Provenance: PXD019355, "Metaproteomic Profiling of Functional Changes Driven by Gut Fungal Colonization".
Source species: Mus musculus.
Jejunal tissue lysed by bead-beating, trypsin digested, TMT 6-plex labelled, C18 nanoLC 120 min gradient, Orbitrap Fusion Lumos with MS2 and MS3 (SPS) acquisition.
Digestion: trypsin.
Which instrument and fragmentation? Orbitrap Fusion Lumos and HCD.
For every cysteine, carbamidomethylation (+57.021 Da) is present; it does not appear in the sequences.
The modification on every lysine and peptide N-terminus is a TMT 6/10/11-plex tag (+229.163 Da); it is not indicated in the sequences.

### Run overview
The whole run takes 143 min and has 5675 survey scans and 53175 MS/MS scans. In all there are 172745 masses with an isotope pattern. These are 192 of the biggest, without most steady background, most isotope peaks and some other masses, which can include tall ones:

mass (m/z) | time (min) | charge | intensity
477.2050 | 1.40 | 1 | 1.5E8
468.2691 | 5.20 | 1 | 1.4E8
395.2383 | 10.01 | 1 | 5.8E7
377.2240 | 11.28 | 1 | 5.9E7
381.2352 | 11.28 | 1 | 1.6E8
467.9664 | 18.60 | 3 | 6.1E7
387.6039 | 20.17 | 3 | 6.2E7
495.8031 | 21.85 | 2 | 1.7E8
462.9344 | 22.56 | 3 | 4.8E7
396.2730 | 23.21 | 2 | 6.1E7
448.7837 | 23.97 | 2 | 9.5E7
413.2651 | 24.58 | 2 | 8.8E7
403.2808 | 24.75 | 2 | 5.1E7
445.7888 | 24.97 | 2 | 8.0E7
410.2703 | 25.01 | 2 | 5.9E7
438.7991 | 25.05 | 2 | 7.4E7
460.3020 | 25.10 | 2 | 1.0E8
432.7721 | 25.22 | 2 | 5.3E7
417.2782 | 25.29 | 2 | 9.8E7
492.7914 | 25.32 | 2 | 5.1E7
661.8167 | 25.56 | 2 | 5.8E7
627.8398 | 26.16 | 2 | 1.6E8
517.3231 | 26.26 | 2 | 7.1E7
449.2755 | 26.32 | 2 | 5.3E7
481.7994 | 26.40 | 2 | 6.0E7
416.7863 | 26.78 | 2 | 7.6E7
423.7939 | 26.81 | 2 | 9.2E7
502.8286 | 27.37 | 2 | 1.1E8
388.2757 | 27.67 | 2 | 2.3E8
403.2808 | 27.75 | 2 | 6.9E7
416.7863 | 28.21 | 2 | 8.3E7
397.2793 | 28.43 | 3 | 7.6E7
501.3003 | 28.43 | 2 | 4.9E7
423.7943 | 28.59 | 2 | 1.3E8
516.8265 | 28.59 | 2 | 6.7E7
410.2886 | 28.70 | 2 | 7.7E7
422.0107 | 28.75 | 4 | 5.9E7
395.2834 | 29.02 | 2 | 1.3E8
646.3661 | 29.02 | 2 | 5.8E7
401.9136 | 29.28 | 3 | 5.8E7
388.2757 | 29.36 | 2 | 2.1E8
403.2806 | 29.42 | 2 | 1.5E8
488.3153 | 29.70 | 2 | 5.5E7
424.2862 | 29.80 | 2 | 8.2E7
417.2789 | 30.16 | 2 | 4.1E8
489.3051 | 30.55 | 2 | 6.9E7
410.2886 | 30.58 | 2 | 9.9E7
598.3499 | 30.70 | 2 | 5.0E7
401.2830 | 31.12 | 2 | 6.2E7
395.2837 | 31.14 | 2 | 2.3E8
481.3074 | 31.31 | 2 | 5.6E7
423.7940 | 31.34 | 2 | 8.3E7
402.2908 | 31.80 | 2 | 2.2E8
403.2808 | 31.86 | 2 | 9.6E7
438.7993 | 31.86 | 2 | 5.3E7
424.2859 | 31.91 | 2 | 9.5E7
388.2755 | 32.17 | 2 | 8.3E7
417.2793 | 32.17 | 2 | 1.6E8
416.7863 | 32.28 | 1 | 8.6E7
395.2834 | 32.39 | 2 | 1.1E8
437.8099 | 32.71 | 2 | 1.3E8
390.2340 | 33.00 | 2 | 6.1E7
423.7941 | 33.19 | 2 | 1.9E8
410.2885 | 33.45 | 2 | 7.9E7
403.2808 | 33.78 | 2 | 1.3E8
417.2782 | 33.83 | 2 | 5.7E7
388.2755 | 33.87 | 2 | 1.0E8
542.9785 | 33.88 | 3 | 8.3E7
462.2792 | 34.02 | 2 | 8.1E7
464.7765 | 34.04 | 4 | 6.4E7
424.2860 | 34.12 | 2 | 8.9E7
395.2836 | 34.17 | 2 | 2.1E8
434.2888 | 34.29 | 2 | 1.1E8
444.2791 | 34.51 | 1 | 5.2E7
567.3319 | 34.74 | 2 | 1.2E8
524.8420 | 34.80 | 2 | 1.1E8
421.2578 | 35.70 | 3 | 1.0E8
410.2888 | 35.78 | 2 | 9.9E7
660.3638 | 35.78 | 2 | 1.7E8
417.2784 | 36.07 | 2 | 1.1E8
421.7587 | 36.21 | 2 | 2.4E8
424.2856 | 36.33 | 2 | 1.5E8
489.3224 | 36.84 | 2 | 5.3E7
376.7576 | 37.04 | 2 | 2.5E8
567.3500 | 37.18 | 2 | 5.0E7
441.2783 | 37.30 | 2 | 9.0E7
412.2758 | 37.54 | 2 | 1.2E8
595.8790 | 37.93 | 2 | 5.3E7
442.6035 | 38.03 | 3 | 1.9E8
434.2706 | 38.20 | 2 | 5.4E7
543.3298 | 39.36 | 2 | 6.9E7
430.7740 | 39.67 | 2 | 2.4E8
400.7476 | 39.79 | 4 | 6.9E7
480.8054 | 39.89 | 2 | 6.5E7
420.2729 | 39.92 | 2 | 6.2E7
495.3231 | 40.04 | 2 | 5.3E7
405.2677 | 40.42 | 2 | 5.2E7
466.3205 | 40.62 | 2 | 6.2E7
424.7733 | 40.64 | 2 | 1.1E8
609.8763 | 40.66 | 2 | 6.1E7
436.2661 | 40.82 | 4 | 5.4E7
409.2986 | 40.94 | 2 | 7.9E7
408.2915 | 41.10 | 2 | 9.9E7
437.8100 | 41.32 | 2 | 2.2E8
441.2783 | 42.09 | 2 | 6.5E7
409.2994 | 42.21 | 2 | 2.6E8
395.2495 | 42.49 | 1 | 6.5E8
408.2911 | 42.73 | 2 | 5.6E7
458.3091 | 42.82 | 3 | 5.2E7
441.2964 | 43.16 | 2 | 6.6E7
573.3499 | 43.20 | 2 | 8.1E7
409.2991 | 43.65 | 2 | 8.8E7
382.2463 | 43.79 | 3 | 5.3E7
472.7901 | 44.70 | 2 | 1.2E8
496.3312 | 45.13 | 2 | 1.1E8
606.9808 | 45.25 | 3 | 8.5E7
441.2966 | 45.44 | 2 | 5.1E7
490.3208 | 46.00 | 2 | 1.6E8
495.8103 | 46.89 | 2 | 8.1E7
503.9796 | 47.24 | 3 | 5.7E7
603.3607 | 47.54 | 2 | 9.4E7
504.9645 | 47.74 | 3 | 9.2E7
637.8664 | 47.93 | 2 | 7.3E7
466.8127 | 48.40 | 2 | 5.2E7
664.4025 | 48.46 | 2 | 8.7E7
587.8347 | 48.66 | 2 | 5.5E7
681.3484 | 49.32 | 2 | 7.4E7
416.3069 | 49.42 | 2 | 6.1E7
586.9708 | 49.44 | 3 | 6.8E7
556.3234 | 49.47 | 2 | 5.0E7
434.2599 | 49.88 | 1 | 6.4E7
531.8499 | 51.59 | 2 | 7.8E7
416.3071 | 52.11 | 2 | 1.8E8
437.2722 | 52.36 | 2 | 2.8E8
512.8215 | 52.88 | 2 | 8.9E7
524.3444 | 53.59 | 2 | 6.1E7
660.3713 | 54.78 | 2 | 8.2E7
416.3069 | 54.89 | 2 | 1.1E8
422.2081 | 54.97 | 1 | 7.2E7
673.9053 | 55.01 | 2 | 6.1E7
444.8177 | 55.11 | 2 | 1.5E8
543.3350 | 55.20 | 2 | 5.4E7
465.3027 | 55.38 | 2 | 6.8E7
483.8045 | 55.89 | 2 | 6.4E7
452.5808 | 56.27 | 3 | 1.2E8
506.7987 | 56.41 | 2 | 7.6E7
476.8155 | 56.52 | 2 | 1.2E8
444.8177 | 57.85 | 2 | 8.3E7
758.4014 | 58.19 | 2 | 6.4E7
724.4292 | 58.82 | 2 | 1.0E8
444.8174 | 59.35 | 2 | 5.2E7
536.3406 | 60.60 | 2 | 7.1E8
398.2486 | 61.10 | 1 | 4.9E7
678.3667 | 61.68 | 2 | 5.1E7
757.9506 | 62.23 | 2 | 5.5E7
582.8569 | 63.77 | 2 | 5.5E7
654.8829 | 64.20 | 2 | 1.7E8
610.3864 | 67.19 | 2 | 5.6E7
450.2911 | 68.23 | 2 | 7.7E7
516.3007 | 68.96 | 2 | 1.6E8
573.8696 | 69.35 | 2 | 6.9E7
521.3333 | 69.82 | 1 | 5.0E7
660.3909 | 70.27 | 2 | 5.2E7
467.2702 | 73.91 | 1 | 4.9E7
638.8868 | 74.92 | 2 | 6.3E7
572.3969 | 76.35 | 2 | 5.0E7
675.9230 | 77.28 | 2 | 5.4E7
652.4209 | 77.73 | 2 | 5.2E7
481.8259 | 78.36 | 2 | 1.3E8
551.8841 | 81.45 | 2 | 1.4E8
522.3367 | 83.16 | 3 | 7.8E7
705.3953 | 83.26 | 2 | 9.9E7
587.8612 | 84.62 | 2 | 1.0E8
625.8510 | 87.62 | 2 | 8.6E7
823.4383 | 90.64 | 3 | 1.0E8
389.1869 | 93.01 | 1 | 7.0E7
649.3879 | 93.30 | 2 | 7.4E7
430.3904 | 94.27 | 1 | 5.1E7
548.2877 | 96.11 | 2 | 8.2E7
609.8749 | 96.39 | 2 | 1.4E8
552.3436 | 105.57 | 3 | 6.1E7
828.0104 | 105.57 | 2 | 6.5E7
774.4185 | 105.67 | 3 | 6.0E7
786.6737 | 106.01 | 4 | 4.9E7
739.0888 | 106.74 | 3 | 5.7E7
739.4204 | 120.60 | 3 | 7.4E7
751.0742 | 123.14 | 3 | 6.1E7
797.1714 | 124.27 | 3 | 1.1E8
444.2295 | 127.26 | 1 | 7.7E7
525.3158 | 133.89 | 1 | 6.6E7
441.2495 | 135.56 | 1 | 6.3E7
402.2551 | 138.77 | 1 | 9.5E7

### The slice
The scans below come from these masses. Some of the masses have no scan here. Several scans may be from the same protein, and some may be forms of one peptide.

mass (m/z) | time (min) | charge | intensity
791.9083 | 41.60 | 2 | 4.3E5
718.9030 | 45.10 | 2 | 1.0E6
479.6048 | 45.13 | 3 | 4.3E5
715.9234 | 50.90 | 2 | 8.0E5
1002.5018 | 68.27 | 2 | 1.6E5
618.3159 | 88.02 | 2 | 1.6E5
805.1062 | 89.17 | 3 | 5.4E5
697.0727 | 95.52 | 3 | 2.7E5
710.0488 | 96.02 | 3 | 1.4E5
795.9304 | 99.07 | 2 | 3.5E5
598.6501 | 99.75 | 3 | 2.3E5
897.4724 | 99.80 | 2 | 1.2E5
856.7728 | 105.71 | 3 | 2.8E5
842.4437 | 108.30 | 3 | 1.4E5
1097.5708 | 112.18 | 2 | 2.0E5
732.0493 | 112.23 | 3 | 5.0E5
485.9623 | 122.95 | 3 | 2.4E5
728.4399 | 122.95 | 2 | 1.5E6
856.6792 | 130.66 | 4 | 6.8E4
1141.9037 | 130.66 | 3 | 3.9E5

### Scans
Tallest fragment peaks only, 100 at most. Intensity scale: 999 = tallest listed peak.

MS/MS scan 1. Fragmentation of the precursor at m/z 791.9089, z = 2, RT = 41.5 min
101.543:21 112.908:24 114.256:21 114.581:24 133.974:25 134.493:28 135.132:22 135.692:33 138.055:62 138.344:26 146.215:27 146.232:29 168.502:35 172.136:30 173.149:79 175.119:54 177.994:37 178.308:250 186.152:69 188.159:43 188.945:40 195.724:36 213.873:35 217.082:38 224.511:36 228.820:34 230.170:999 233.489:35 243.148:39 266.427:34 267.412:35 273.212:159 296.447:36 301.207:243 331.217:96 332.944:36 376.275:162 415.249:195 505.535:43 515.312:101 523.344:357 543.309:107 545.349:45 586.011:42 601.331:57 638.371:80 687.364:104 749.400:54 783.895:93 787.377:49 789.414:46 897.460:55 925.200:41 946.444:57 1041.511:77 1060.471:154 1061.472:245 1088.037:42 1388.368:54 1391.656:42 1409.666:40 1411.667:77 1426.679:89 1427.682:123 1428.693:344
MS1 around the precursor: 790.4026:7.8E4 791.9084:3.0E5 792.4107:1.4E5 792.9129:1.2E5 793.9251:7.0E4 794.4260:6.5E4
Fragment ions:
230.170,tag ion
273.212,a1
301.207,b1
376.275,y1
415.249,b2
515.312,a3
523.344,y2
543.309,b3
638.371,y3
687.364,b5
749.400,y4-H2O
1060.471,b8
Possible identities:
* ANQGSEEDFK [0.99]

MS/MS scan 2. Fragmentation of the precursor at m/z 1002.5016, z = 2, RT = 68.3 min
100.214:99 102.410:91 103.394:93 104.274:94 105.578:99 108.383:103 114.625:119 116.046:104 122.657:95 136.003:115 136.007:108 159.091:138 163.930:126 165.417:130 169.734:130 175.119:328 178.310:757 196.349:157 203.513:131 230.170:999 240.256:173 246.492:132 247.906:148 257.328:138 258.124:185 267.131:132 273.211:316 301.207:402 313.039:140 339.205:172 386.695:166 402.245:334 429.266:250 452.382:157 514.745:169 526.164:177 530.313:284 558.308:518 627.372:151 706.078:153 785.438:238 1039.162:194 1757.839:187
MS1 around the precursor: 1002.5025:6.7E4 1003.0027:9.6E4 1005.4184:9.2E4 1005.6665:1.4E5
Fragment ions:
159.091,Imm-W
175.119,y1
230.170,tag ion
273.211,a1
301.207,b1
402.245,y3
429.266,b2
530.313,a3
558.308,b3
785.438,b5
Possible identities:
* AQEINSGSEAWAEVQR [0.75]

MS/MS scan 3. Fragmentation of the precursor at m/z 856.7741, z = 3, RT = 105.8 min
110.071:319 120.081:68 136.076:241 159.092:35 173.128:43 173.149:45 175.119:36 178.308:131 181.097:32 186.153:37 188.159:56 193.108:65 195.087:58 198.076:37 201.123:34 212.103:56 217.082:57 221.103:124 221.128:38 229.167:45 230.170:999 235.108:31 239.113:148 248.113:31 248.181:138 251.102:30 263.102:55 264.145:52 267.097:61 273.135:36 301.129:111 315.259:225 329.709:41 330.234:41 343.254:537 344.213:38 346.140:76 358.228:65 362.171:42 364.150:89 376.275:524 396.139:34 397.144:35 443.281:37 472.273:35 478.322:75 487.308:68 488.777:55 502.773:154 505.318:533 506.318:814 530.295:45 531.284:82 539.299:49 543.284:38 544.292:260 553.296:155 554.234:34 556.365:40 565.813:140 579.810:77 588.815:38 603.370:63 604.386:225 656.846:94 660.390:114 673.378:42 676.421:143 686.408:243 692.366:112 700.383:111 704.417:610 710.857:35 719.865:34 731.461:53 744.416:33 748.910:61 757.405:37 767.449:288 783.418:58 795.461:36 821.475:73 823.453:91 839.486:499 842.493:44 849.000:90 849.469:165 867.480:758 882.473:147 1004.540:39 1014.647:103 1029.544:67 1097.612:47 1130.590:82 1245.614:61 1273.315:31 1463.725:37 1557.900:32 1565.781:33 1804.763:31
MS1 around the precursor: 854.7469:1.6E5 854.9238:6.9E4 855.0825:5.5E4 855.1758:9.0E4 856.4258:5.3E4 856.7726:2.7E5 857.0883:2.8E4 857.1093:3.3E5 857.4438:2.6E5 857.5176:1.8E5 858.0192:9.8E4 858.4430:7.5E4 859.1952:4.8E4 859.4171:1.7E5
Fragment ions:
110.071,Imm-H
120.081,Imm-F
136.076,Imm-Y
217.082,internal DT
221.103,internal HT-H2O
230.170,tag ion
235.108,internal FD-CO
239.113,internal HT
263.102,internal FD
273.135,internal YH-CO
301.129,internal YH
315.259,a1
343.254,b1
346.140,internal FDT-H2O
362.171,internal YPT
364.150,internal FDT
376.275,y1
478.322,a2
487.308,y2-H2O
502.773,b6^2
505.318,y2
506.318,b2
544.292,b7-H2O^2
553.296,b7^2
579.810,b8-H2O^2
588.815,b8^2
603.370,b3
604.386,y3
676.421,a4
686.408,b4-H2O
704.417,b4
710.857,b10-H2O^2
719.865,b10^2
767.449,y4
839.486,a5
849.469,b5-H2O
867.480,b5
882.473,y5
1004.540,b6
1029.544,y6
1130.590,y7
1245.614,y8
1463.725,y10
Possible identities:
* IYPTYHTAFDTFDYVEK [0.99]

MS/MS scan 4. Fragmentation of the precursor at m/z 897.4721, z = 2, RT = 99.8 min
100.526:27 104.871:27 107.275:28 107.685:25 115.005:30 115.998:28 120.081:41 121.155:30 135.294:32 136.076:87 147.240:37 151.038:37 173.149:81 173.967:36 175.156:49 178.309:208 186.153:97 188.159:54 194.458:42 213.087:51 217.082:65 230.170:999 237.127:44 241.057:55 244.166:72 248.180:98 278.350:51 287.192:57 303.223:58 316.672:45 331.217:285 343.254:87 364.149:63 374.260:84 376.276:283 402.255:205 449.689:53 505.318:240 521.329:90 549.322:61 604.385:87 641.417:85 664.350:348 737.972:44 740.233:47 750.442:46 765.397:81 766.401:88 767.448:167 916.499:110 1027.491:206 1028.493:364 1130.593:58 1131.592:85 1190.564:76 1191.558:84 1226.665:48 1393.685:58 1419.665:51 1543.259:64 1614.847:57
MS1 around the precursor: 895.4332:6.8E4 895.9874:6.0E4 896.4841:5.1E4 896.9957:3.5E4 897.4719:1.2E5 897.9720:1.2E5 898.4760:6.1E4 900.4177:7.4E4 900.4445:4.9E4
Compared with scan 3, the neutral mass is about 774.37 Da lighter. Recurring here: that scan's y1, y2, y3, y4 and y7.
Fragment ions:
120.081,Imm-F
136.076,Imm-Y
230.170,tag ion
303.223,a1
331.217,b1
364.149,internal FDT
374.260,a2
376.276,y1
402.255,b2
505.318,y2
521.329,a3
549.322,b3
604.385,y3
664.350,b4
765.397,b5
767.448,y4
1027.491,b7
1130.593,y7
1190.564,b8
1191.558,b8+i
Possible identities:
* TAFDTFDYVEK [0.99]

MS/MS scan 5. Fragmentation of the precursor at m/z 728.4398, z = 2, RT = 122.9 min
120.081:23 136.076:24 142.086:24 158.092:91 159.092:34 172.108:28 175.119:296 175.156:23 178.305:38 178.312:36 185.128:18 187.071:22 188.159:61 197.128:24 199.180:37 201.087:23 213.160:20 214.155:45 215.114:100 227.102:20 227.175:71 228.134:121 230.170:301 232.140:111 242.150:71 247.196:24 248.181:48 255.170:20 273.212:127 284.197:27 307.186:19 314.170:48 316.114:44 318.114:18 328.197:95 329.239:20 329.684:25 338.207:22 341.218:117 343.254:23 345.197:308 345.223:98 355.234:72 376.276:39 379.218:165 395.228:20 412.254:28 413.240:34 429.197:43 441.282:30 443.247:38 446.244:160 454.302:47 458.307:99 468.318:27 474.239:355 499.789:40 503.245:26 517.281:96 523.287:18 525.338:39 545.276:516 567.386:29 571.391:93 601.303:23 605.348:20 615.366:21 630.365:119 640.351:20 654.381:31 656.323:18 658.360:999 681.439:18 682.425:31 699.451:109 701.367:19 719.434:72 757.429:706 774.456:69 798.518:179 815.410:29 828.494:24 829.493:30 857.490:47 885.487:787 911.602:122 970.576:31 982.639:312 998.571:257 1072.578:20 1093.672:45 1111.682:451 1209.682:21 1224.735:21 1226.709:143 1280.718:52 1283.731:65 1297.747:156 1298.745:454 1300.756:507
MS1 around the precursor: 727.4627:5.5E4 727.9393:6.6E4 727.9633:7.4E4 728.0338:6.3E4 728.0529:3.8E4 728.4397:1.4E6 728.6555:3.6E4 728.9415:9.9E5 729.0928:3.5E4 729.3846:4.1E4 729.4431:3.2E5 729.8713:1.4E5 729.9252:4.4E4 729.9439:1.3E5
Fragment ions:
158.092,y1-NH3
175.119,y1
185.128,internal AL
199.180,internal LL-CO
201.087,internal EA
213.160,internal LV
214.155,internal QL-CO
215.114,y2-NH3
227.175,internal LL
228.134,internal VQ
230.170,tag ion
232.140,y2
242.150,internal QL
284.197,internal ALV
314.170,internal EAL
328.197,y3-NH3
341.218,internal LVQ
345.197,b1
345.223,y3
355.234,internal QLL
412.254,internal ALVQ
413.240,internal EALV
441.282,y4-NH3
446.244,a2
454.302,internal LVQL
458.307,y4
468.318,internal QLLL
474.239,b2
517.281,a3
545.276,b3
571.391,y5
630.365,a4
640.351,b4-H2O
658.360,b4
682.425,y6-NH3
699.451,y6
719.434,precursor-H2O^2
757.429,b5
798.518,y7
857.490,a6
885.487,b6
911.602,y8
970.576,a7
982.639,y9
998.571,b7
1093.672,y10-H2O
1111.682,y10
1224.735,b9
Possible identities:
* DEALVQLLLGR [0.99]

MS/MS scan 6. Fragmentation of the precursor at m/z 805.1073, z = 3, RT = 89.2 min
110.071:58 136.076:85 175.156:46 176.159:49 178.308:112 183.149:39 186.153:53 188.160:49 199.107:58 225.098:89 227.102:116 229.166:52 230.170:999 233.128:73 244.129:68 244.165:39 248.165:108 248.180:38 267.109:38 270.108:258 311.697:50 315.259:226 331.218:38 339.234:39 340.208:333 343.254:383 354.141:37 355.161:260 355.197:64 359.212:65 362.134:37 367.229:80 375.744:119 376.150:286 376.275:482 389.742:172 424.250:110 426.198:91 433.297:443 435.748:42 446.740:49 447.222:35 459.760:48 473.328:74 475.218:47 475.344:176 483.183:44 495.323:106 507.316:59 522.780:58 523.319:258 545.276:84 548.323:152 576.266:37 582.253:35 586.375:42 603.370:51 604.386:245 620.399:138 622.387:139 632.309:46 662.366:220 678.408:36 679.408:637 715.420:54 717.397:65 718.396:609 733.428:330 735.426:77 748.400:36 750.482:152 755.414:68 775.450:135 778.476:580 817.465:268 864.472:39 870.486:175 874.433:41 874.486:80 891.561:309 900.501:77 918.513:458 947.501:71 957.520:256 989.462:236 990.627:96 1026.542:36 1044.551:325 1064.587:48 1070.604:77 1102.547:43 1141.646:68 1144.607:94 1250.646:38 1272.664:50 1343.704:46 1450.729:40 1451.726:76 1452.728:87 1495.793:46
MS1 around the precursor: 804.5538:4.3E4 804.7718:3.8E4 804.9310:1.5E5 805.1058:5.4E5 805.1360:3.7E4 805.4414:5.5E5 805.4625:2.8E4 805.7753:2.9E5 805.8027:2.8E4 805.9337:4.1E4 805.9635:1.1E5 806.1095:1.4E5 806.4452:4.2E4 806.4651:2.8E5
Fragment ions:
110.071,Imm-H
136.076,Imm-Y
230.170,tag ion
270.108,internal DPG
311.697,b4^2
339.234,a1
340.208,b5^2
367.229,b1
376.275,y1
389.742,b6^2
424.250,b2
433.297,y2
495.323,a3
522.780,y8^2
523.319,b3
548.323,y3
622.387,b4
662.366,y4
679.408,b5
750.482,a6
775.450,y5
778.476,b6
891.561,b7
947.501,y7
990.627,b8
1026.542,y8-H2O
1044.551,y8
Possible identities:
* HGVVGVLVYTDPGDINDGK [0.99]
Likely interfering peptide: LPYDVTPEQALSHEEVK [z=3] - y2 475.344, b3 603.370, y3 604.386, b4 718.396, y4 733.428, b5 817.465, y5 870.486, b6 918.513, y6 957.520, y7 1070.604, y8 1141.646, b8 1144.607, b9 1272.664, b10 1343.704, y11 1495.793

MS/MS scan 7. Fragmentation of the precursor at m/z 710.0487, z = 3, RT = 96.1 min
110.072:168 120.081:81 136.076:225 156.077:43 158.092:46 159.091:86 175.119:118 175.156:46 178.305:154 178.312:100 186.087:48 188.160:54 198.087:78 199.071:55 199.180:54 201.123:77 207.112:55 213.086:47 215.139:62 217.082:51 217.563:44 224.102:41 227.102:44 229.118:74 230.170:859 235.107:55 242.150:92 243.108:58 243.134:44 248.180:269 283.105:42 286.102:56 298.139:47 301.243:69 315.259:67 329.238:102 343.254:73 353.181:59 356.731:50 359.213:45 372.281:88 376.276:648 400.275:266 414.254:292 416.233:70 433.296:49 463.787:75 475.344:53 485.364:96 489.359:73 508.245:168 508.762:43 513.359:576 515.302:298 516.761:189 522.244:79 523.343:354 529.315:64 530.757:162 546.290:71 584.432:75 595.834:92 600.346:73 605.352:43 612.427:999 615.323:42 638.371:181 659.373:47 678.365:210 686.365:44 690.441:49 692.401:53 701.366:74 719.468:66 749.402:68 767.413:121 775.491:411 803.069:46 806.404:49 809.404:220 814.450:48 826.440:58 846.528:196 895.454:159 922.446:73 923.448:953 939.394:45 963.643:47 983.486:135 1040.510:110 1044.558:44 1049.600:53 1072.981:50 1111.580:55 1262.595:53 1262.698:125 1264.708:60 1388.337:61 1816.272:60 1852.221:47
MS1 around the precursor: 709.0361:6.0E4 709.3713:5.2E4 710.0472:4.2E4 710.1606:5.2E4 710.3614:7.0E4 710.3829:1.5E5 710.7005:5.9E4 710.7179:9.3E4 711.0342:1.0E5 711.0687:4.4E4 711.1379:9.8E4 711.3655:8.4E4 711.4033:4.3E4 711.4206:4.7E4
Against scan 1, this peptide measures about 545.32 Da heavier. The peaks in common include scan 1's y1, y2 and y3. Moved by the same mass: that scan's b1 to 846.528 (b6 here).
Fragment ions:
120.081,Imm-F
136.076,Imm-Y
230.170,tag ion
372.281,a2
376.276,y1
400.275,b2
485.364,a3
513.359,b3
523.343,y2
584.432,a4
612.427,b4
638.371,y3
749.402,y4-H2O
767.413,y4
775.491,b5
846.528,b6
983.486,y6
1040.510,y7
Possible identities:
* GLLVYANQGSEEDFK [0.99]

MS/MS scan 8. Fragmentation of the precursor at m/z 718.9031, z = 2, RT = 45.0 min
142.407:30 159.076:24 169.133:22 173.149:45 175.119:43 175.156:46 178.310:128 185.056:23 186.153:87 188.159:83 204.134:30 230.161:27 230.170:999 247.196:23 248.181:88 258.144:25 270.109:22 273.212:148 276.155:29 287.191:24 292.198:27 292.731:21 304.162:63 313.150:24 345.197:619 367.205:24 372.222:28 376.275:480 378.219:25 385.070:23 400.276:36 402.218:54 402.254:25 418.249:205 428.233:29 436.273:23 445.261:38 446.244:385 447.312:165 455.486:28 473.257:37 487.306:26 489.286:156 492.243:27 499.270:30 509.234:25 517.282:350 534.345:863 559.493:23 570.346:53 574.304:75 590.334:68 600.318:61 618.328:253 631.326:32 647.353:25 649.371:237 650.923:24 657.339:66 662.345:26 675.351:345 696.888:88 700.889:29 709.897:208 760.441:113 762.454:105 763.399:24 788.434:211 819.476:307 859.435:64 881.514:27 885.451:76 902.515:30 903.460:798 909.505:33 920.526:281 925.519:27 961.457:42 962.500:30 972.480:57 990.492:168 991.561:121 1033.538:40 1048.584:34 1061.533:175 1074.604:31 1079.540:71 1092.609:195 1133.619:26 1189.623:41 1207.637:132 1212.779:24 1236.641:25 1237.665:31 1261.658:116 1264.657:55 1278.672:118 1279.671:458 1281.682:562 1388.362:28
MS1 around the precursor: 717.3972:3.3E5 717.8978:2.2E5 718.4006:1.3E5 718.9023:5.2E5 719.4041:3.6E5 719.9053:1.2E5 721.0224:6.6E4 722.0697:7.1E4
Fragment ions:
159.076,internal TG
230.170,tag ion
345.197,b1
376.275,y1
418.249,a2
428.233,b2-H2O
446.244,b2
447.312,y2
489.286,a3
499.270,b3-H2O
517.282,b3
534.345,y3
590.334,a4
600.318,b4-H2O
618.328,b4
647.353,a5
649.371,y4
657.339,b5-H2O
675.351,b5
709.897,precursor-H2O^2
760.441,a6
762.454,y5
788.434,b6
819.476,y6
885.451,b7-H2O
902.515,y7-H2O
903.460,b7
920.526,y7
962.500,a8
972.480,b8-H2O
990.492,b8
991.561,y8
1033.538,a9
1061.533,b9
1074.604,y9-H2O
1092.609,y9
Possible identities:
* DTATGLDSAK [0.99]

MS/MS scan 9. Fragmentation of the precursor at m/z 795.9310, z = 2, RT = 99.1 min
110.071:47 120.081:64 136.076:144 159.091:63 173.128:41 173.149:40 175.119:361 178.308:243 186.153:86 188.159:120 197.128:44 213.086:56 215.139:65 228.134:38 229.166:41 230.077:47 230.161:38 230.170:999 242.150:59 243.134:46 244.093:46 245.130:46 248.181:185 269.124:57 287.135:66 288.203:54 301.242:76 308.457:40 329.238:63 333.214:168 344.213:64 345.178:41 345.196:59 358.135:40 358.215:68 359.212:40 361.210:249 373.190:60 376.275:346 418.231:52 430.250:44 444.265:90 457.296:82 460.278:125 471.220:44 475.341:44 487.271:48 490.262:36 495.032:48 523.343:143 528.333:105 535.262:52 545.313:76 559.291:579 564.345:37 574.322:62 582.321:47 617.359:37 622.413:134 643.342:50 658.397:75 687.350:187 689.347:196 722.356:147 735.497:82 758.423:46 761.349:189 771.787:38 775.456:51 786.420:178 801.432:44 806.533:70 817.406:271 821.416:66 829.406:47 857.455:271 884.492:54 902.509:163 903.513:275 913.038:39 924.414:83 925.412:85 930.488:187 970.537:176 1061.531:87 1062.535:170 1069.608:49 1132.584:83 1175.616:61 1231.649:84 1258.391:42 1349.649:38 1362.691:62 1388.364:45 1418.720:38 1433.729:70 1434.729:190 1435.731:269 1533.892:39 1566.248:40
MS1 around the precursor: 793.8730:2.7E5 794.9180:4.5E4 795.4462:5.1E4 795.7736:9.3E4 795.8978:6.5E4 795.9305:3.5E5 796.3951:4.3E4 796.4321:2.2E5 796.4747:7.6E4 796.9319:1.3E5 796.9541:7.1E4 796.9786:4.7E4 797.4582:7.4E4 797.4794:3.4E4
Fragment ions:
175.119,y1
230.170,tag ion
287.135,y2-NH3
333.214,a1
361.210,b1
460.278,b2
574.322,b3
689.347,b4
817.406,b5
884.492,y7-H2O
902.509,y7
930.488,b6
1061.531,b7
Possible identities:
* MVNDQLMLLER [0.99]
Likely interfering peptide: VDDQVAIVFK [z=2] - y1 376.275, b2 444.265, y2 523.343, b3 559.291, y3 622.413, b4 687.350, y4 735.497, b5 786.420, y5 806.533, b6 857.455, b7 970.537, b8 1069.608

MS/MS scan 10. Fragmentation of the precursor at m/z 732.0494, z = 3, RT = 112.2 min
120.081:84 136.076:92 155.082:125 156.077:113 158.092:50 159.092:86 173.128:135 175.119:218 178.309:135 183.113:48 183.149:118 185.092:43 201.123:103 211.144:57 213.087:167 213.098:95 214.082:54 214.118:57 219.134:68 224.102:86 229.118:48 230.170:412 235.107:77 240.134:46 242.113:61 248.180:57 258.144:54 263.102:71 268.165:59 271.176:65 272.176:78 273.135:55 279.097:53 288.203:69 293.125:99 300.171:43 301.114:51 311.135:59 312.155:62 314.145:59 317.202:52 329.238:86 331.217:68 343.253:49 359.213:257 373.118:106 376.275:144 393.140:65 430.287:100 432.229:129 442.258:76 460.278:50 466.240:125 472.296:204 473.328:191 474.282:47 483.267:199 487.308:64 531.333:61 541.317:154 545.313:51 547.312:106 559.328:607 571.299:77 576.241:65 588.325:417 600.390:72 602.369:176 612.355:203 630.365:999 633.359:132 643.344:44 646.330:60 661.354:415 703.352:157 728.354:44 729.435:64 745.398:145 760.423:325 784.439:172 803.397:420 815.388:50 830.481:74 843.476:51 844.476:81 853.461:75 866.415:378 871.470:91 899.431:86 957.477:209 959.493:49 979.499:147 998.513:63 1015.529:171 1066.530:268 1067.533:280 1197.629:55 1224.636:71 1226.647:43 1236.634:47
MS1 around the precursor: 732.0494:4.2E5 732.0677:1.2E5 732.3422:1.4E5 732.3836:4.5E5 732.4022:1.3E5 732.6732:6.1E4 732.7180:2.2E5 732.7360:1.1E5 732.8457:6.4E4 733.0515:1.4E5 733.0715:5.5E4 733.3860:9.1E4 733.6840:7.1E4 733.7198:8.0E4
Fragment ions:
136.076,Imm-Y
155.082,internal PG
158.092,y1-NH3
159.092,Imm-W
173.128,internal IS-CO
175.119,y1
183.113,internal IS-H2O
201.123,internal IS
224.102,internal PGS-H2O
230.170,tag ion
240.134,internal SGL-H2O
242.113,internal PGS
258.144,internal SGL
271.176,y2-NH3
272.176,internal WI-CO
279.097,internal YD
288.203,y2
300.171,internal WI
331.217,a1
359.213,b1
393.140,internal YDN
472.296,b2
474.282,y3
531.333,a3
541.317,b3-H2O
559.328,b3
571.299,y4-NH3
588.325,y4
602.369,a4
612.355,b4-H2O
630.365,b4
703.352,y5
784.439,b6
843.476,a7
853.461,b7-H2O
866.415,y6
871.470,b7
979.499,y7
1015.529,b9
1066.530,y8
1067.533,y8+i
1197.629,b11-H2O
1236.634,y10
Possible identities:
* EISAPGSSGLSIYDNWIR [0.99]

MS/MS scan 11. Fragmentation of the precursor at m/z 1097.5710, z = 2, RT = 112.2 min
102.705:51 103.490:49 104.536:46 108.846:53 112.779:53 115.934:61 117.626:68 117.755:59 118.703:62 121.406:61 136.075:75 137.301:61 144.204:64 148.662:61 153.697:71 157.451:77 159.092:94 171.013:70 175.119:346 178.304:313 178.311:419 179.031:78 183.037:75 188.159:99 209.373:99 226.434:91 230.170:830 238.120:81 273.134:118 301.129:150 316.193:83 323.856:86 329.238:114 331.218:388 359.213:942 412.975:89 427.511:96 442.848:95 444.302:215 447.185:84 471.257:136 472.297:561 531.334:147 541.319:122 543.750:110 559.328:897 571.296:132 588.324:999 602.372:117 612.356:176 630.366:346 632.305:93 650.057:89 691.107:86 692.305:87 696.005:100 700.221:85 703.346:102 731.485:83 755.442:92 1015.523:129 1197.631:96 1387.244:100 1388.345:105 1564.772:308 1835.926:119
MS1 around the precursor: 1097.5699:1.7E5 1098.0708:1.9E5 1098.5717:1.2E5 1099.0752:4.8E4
The same neutral mass as scan 10, in a different charge state and at about the same time. Recurring here: scan 10's b1, b2, b3, b4, b9, y1, y4 and y5.
Fragment ions:
136.075,Imm-Y
159.092,Imm-W
175.119,y1
230.170,tag ion
273.134,internal NW-CO
301.129,internal NW
331.218,a1
359.213,b1
444.302,a2
472.297,b2
531.334,a3
541.319,b3-H2O
559.328,b3
571.296,y4-NH3
588.324,y4
602.372,a4
612.356,b4-H2O
630.366,b4
703.346,y5
1015.523,b9
1197.631,b11-H2O
1564.772,y14
1835.926,y17
Possible identities:
* EISAPGSSGLSIYDNWIR [0.90]

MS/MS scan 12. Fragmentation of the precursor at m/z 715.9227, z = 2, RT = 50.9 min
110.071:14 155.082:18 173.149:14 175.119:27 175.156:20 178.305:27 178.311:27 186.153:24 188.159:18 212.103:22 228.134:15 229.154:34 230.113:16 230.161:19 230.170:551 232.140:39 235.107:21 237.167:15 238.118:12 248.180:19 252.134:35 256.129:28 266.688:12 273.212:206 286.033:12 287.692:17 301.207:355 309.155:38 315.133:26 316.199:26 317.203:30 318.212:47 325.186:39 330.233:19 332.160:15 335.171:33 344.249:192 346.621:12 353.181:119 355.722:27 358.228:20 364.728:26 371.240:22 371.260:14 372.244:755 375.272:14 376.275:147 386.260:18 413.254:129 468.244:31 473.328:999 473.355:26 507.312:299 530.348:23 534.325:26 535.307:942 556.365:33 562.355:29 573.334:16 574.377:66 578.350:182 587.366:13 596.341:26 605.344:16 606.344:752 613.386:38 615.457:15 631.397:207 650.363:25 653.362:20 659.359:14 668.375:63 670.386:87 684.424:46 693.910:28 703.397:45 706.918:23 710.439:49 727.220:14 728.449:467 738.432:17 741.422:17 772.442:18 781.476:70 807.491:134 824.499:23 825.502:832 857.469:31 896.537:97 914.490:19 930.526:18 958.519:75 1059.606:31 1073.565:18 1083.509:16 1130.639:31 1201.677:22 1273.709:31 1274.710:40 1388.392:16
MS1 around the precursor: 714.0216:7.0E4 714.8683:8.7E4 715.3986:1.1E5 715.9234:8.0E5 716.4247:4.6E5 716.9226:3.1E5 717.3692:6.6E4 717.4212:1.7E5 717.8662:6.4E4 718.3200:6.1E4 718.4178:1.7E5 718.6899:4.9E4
Fragment ions:
155.082,internal PG
230.170,tag ion
235.107,internal AY
238.118,internal PGT-H2O
252.134,internal PPG
256.129,internal PGT
273.212,a1
301.207,b1
332.160,internal YAP
344.249,a2
353.181,internal PPGT
355.722,y5-H2O^2
364.728,y5^2
372.244,b2
376.275,y1
413.254,y6^2
473.328,y2
507.312,a3
535.307,b3
556.365,y3-H2O
574.377,y3
578.350,a4
606.344,b4
613.386,y4-H2O
631.397,y4
703.397,b5
706.918,precursor-H2O^2
710.439,y5-H2O
728.449,y5
807.491,y6-H2O
825.502,y6
857.469,b7
896.537,y7
930.526,a8
958.519,b8
1059.606,y8
1130.639,y9
Possible identities:
* AAYAPPGTPK [0.99]

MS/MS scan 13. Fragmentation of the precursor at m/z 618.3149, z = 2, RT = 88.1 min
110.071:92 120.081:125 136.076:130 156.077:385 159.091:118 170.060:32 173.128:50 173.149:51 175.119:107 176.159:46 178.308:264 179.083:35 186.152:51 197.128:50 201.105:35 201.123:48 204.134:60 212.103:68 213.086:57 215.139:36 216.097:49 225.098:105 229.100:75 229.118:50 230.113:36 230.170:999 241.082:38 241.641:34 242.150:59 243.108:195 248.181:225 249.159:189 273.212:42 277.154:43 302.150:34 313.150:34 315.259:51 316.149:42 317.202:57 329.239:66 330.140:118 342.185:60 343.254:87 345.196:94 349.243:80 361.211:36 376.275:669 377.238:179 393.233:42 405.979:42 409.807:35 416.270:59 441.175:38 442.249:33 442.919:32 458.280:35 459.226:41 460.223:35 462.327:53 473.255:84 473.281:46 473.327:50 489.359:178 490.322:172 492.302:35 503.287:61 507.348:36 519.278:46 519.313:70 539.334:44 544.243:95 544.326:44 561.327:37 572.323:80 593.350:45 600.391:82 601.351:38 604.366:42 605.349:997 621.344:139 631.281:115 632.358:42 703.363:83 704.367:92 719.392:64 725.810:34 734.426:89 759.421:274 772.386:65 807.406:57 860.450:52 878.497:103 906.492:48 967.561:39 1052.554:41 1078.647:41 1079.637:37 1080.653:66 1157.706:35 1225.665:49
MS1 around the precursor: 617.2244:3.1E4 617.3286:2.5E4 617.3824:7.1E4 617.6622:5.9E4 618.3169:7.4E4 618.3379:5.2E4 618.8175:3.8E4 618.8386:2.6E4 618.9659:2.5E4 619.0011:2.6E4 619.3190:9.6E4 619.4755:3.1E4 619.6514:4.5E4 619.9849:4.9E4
Fragment ions:
110.071,Imm-H
120.081,Imm-F
156.077,y1
225.098,y2-H2O
230.170,tag ion
243.108,y2
302.150,internal PGF
330.140,y3
349.243,a1
377.238,b1
462.327,a2
490.322,b2
605.349,b3
631.281,y6
759.421,b5
878.497,a6
906.492,b6
Possible identities:
* FLDPGFSSH [0.99]

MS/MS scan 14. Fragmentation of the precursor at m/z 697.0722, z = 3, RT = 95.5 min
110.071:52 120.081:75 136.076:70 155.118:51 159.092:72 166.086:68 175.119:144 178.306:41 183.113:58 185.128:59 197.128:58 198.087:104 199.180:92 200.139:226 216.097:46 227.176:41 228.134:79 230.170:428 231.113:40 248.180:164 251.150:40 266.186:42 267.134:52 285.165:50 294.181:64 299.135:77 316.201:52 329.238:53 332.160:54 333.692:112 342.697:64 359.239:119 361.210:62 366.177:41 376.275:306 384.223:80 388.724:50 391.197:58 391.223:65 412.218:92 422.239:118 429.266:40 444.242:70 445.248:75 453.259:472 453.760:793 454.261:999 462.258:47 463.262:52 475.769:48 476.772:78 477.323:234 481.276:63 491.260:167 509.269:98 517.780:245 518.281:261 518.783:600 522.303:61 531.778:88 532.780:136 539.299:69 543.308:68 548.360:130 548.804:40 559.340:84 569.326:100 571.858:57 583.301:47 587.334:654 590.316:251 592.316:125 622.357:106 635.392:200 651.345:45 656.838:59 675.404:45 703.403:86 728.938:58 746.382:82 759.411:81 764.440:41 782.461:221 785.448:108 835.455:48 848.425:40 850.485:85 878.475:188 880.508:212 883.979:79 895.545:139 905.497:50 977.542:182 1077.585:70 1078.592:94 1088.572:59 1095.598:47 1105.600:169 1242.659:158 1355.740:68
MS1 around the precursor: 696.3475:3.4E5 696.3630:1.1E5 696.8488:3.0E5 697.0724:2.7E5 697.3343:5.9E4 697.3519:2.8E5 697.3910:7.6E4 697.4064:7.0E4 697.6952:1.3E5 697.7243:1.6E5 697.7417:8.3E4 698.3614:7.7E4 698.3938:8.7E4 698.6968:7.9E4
Fragment ions:
120.081,Imm-F
230.170,tag ion
294.181,internal PPV
376.275,y1
412.218,internal PVQS
422.239,internal PPVQ
429.266,b2
477.323,y2
509.269,internal PPVQS
548.360,y3
559.340,a4
569.326,b4-H2O
587.334,b4
635.392,y4
782.461,y5
880.508,b7
895.545,y6
1077.585,b9-H2O
1078.592,b9-H2O+i
1095.598,b9
Possible identities:
* AQGTPPVQSVIFSATK [0.99]

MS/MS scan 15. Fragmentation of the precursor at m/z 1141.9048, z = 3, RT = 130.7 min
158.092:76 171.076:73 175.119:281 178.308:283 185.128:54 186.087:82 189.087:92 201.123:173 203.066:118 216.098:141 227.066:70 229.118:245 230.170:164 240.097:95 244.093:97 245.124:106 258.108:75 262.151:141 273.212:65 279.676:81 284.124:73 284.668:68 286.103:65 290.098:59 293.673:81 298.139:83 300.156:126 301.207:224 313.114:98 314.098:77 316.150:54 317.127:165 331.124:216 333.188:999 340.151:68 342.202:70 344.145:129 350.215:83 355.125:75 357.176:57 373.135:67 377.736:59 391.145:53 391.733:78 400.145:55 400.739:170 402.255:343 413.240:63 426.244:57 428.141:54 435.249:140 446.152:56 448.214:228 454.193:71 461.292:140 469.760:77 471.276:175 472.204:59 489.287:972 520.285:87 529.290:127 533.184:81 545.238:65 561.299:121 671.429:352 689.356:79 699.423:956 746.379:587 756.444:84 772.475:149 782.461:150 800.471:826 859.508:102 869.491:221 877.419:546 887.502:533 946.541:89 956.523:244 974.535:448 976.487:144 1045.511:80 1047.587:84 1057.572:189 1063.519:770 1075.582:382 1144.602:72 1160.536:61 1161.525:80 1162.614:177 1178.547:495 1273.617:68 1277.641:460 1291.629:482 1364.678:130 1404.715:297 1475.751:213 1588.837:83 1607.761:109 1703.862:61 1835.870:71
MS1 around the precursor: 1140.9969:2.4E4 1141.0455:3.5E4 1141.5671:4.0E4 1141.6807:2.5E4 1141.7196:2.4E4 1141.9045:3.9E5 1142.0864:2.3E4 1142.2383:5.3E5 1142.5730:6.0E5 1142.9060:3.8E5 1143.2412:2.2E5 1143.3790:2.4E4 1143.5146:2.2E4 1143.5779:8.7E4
Fragment ions:
158.092,y1-NH3
171.076,internal TS-H2O
175.119,y1
185.128,internal LA
186.087,internal GQ
189.087,internal TS
201.123,internal DL-CO
203.066,internal SD
216.098,y4-NH3^2
229.118,internal DL
230.170,tag ion
244.093,internal QD
245.124,y2-NH3
262.151,y2
273.212,a1
290.098,internal SDS
298.139,internal LDS-H2O
300.156,internal DLA
301.207,b1
313.114,internal DSQ-H2O
316.150,internal LDS
317.127,internal MGQ
331.124,internal DSQ
333.188,y3
342.202,internal LDL
344.145,internal DLD
357.176,internal QDL
391.145,internal STSD
402.255,b2
413.240,internal LDLA
446.152,internal DSQD
448.214,y4
461.292,a3
471.276,b3-H2O
472.204,internal QDLD
489.287,b3
561.299,y5
671.429,a5
689.356,y6
699.423,b5
746.379,y7
772.475,a6
782.461,b6-H2O
800.471,b6
859.508,a7
869.491,b7-H2O
877.419,y8
887.502,b7
946.541,a8
956.523,b8-H2O
974.535,b8
976.487,y9
1045.511,y10-H2O
1047.587,a9
1057.572,b9-H2O
1063.519,y10
1075.582,b9
1144.602,b10-H2O
1160.536,y11-H2O
1161.525,y11-NH3
1162.614,b10
1178.547,y11
1273.617,y12-H2O
1277.641,b11
1291.629,y12
1364.678,b12
1404.715,y13
1475.751,y14
1588.837,y15
1607.761,b14
1703.862,y16
1835.870,b16
Possible identities:
* ATSPLTSSTSDSQDLDLAILDSVMGQLDASR [0.99]

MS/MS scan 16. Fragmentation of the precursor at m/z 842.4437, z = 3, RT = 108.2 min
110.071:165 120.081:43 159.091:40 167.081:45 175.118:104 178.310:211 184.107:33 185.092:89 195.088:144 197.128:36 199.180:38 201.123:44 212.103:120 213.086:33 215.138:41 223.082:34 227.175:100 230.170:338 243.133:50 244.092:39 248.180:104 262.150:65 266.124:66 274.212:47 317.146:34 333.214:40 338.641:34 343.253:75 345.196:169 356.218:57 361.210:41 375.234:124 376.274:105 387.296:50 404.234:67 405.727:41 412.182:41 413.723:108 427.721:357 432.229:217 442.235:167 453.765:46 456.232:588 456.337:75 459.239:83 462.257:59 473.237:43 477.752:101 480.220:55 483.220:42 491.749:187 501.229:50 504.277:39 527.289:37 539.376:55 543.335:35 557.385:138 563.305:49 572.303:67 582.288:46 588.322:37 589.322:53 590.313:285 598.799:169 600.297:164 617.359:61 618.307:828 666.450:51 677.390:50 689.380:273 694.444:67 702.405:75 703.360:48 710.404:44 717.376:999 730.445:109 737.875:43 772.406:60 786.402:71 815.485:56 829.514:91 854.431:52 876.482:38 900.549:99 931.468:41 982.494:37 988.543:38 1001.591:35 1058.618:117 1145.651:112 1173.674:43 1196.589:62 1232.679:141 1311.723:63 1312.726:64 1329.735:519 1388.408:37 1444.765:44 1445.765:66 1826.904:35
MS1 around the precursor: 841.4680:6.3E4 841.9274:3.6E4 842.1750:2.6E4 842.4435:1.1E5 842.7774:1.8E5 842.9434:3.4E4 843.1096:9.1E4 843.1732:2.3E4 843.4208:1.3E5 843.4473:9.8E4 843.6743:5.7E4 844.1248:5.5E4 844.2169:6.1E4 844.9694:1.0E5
Fragment ions:
110.071,Imm-H
159.091,Imm-W
167.081,internal PS-H2O
175.118,y1
185.092,internal PS
195.088,internal HG
199.180,internal LL-CO
201.123,internal IS
213.086,internal DP
215.138,internal LE-CO
227.175,internal LL
230.170,tag ion
243.133,internal LE
262.150,y2
266.124,internal HGA
317.146,internal SGTA
345.196,b1
356.218,internal LLE
375.234,y3
404.234,a2
427.721,b5^2
432.229,b2
456.232,b6^2
491.749,b7^2
501.229,internal PSSGTA
504.277,y4
590.313,a3
598.799,b9^2
600.297,b3-H2O
617.359,y5
618.307,b3
689.380,a4
717.376,b4
730.445,y6
829.514,y7
854.431,b5
900.549,y8
982.494,b7
1001.591,y9
1058.618,y10
1145.651,y11
1196.589,b9
1232.679,y12
1311.723,y13-H2O
1312.726,y13-H2O+i
1329.735,y13
1444.765,y14
1445.765,y14+i
Possible identities:
* DSWVHGAVDPSSGTAVLLEISR [0.99]

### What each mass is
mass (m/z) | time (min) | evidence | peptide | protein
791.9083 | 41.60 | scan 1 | ANQGSEEDFK | Naaladl1
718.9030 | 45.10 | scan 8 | DTATGLDSAK | Naaladl1
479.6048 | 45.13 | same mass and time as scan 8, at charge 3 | DTATGLDSAK | Naaladl1
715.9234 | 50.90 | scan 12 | AAYAPPGTPK | Naaladl1
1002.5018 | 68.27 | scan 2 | AQEINSGSEAWAEVQR (uncertain) | Naaladl1, if the peptide is right
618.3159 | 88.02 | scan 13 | FLDPGFSSH | Naaladl1
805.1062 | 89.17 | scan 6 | HGVVGVLVYTDPGDINDGK | Naaladl1
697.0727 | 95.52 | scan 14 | AQGTPPVQSVIFSATK | Naaladl1
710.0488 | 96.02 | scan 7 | GLLVYANQGSEEDFK | Naaladl1
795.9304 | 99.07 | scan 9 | MVNDQLMLLER | Naaladl1
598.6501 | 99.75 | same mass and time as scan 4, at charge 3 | TAFDTFDYVEK | Naaladl1
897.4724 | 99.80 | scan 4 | TAFDTFDYVEK | Naaladl1
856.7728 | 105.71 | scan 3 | IYPTYHTAFDTFDYVEK | Naaladl1
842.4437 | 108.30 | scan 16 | DSWVHGAVDPSSGTAVLLEISR | Naaladl1
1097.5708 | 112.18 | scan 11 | EISAPGSSGLSIYDNWIR | Naaladl1
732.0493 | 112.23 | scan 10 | EISAPGSSGLSIYDNWIR | Naaladl1
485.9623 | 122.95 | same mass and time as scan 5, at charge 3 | DEALVQLLLGR | Naaladl1
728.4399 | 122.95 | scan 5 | DEALVQLLLGR | Naaladl1
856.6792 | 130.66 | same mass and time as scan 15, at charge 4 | ATSPLTSSTSDSQDLDLAILDSVMGQLDASR | Naaladl1
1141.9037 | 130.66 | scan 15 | ATSPLTSSTSDSQDLDLAILDSVMGQLDASR | Naaladl1

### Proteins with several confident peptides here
- Scans 1, 3, 4, 5, 6, 7, 8, 9, 10, 11, 12, 13, 14, 15 and 16: 14 peptides of Aminopeptidase NAALADL1 (Naaladl1, Q7M758). These scans cover residues 31-61, 81-91, 94-103, 156-180, 213-231, 375-396, 461-494, 545-570 and 659-669 of its 745 residues. Scan 2 may belong here too.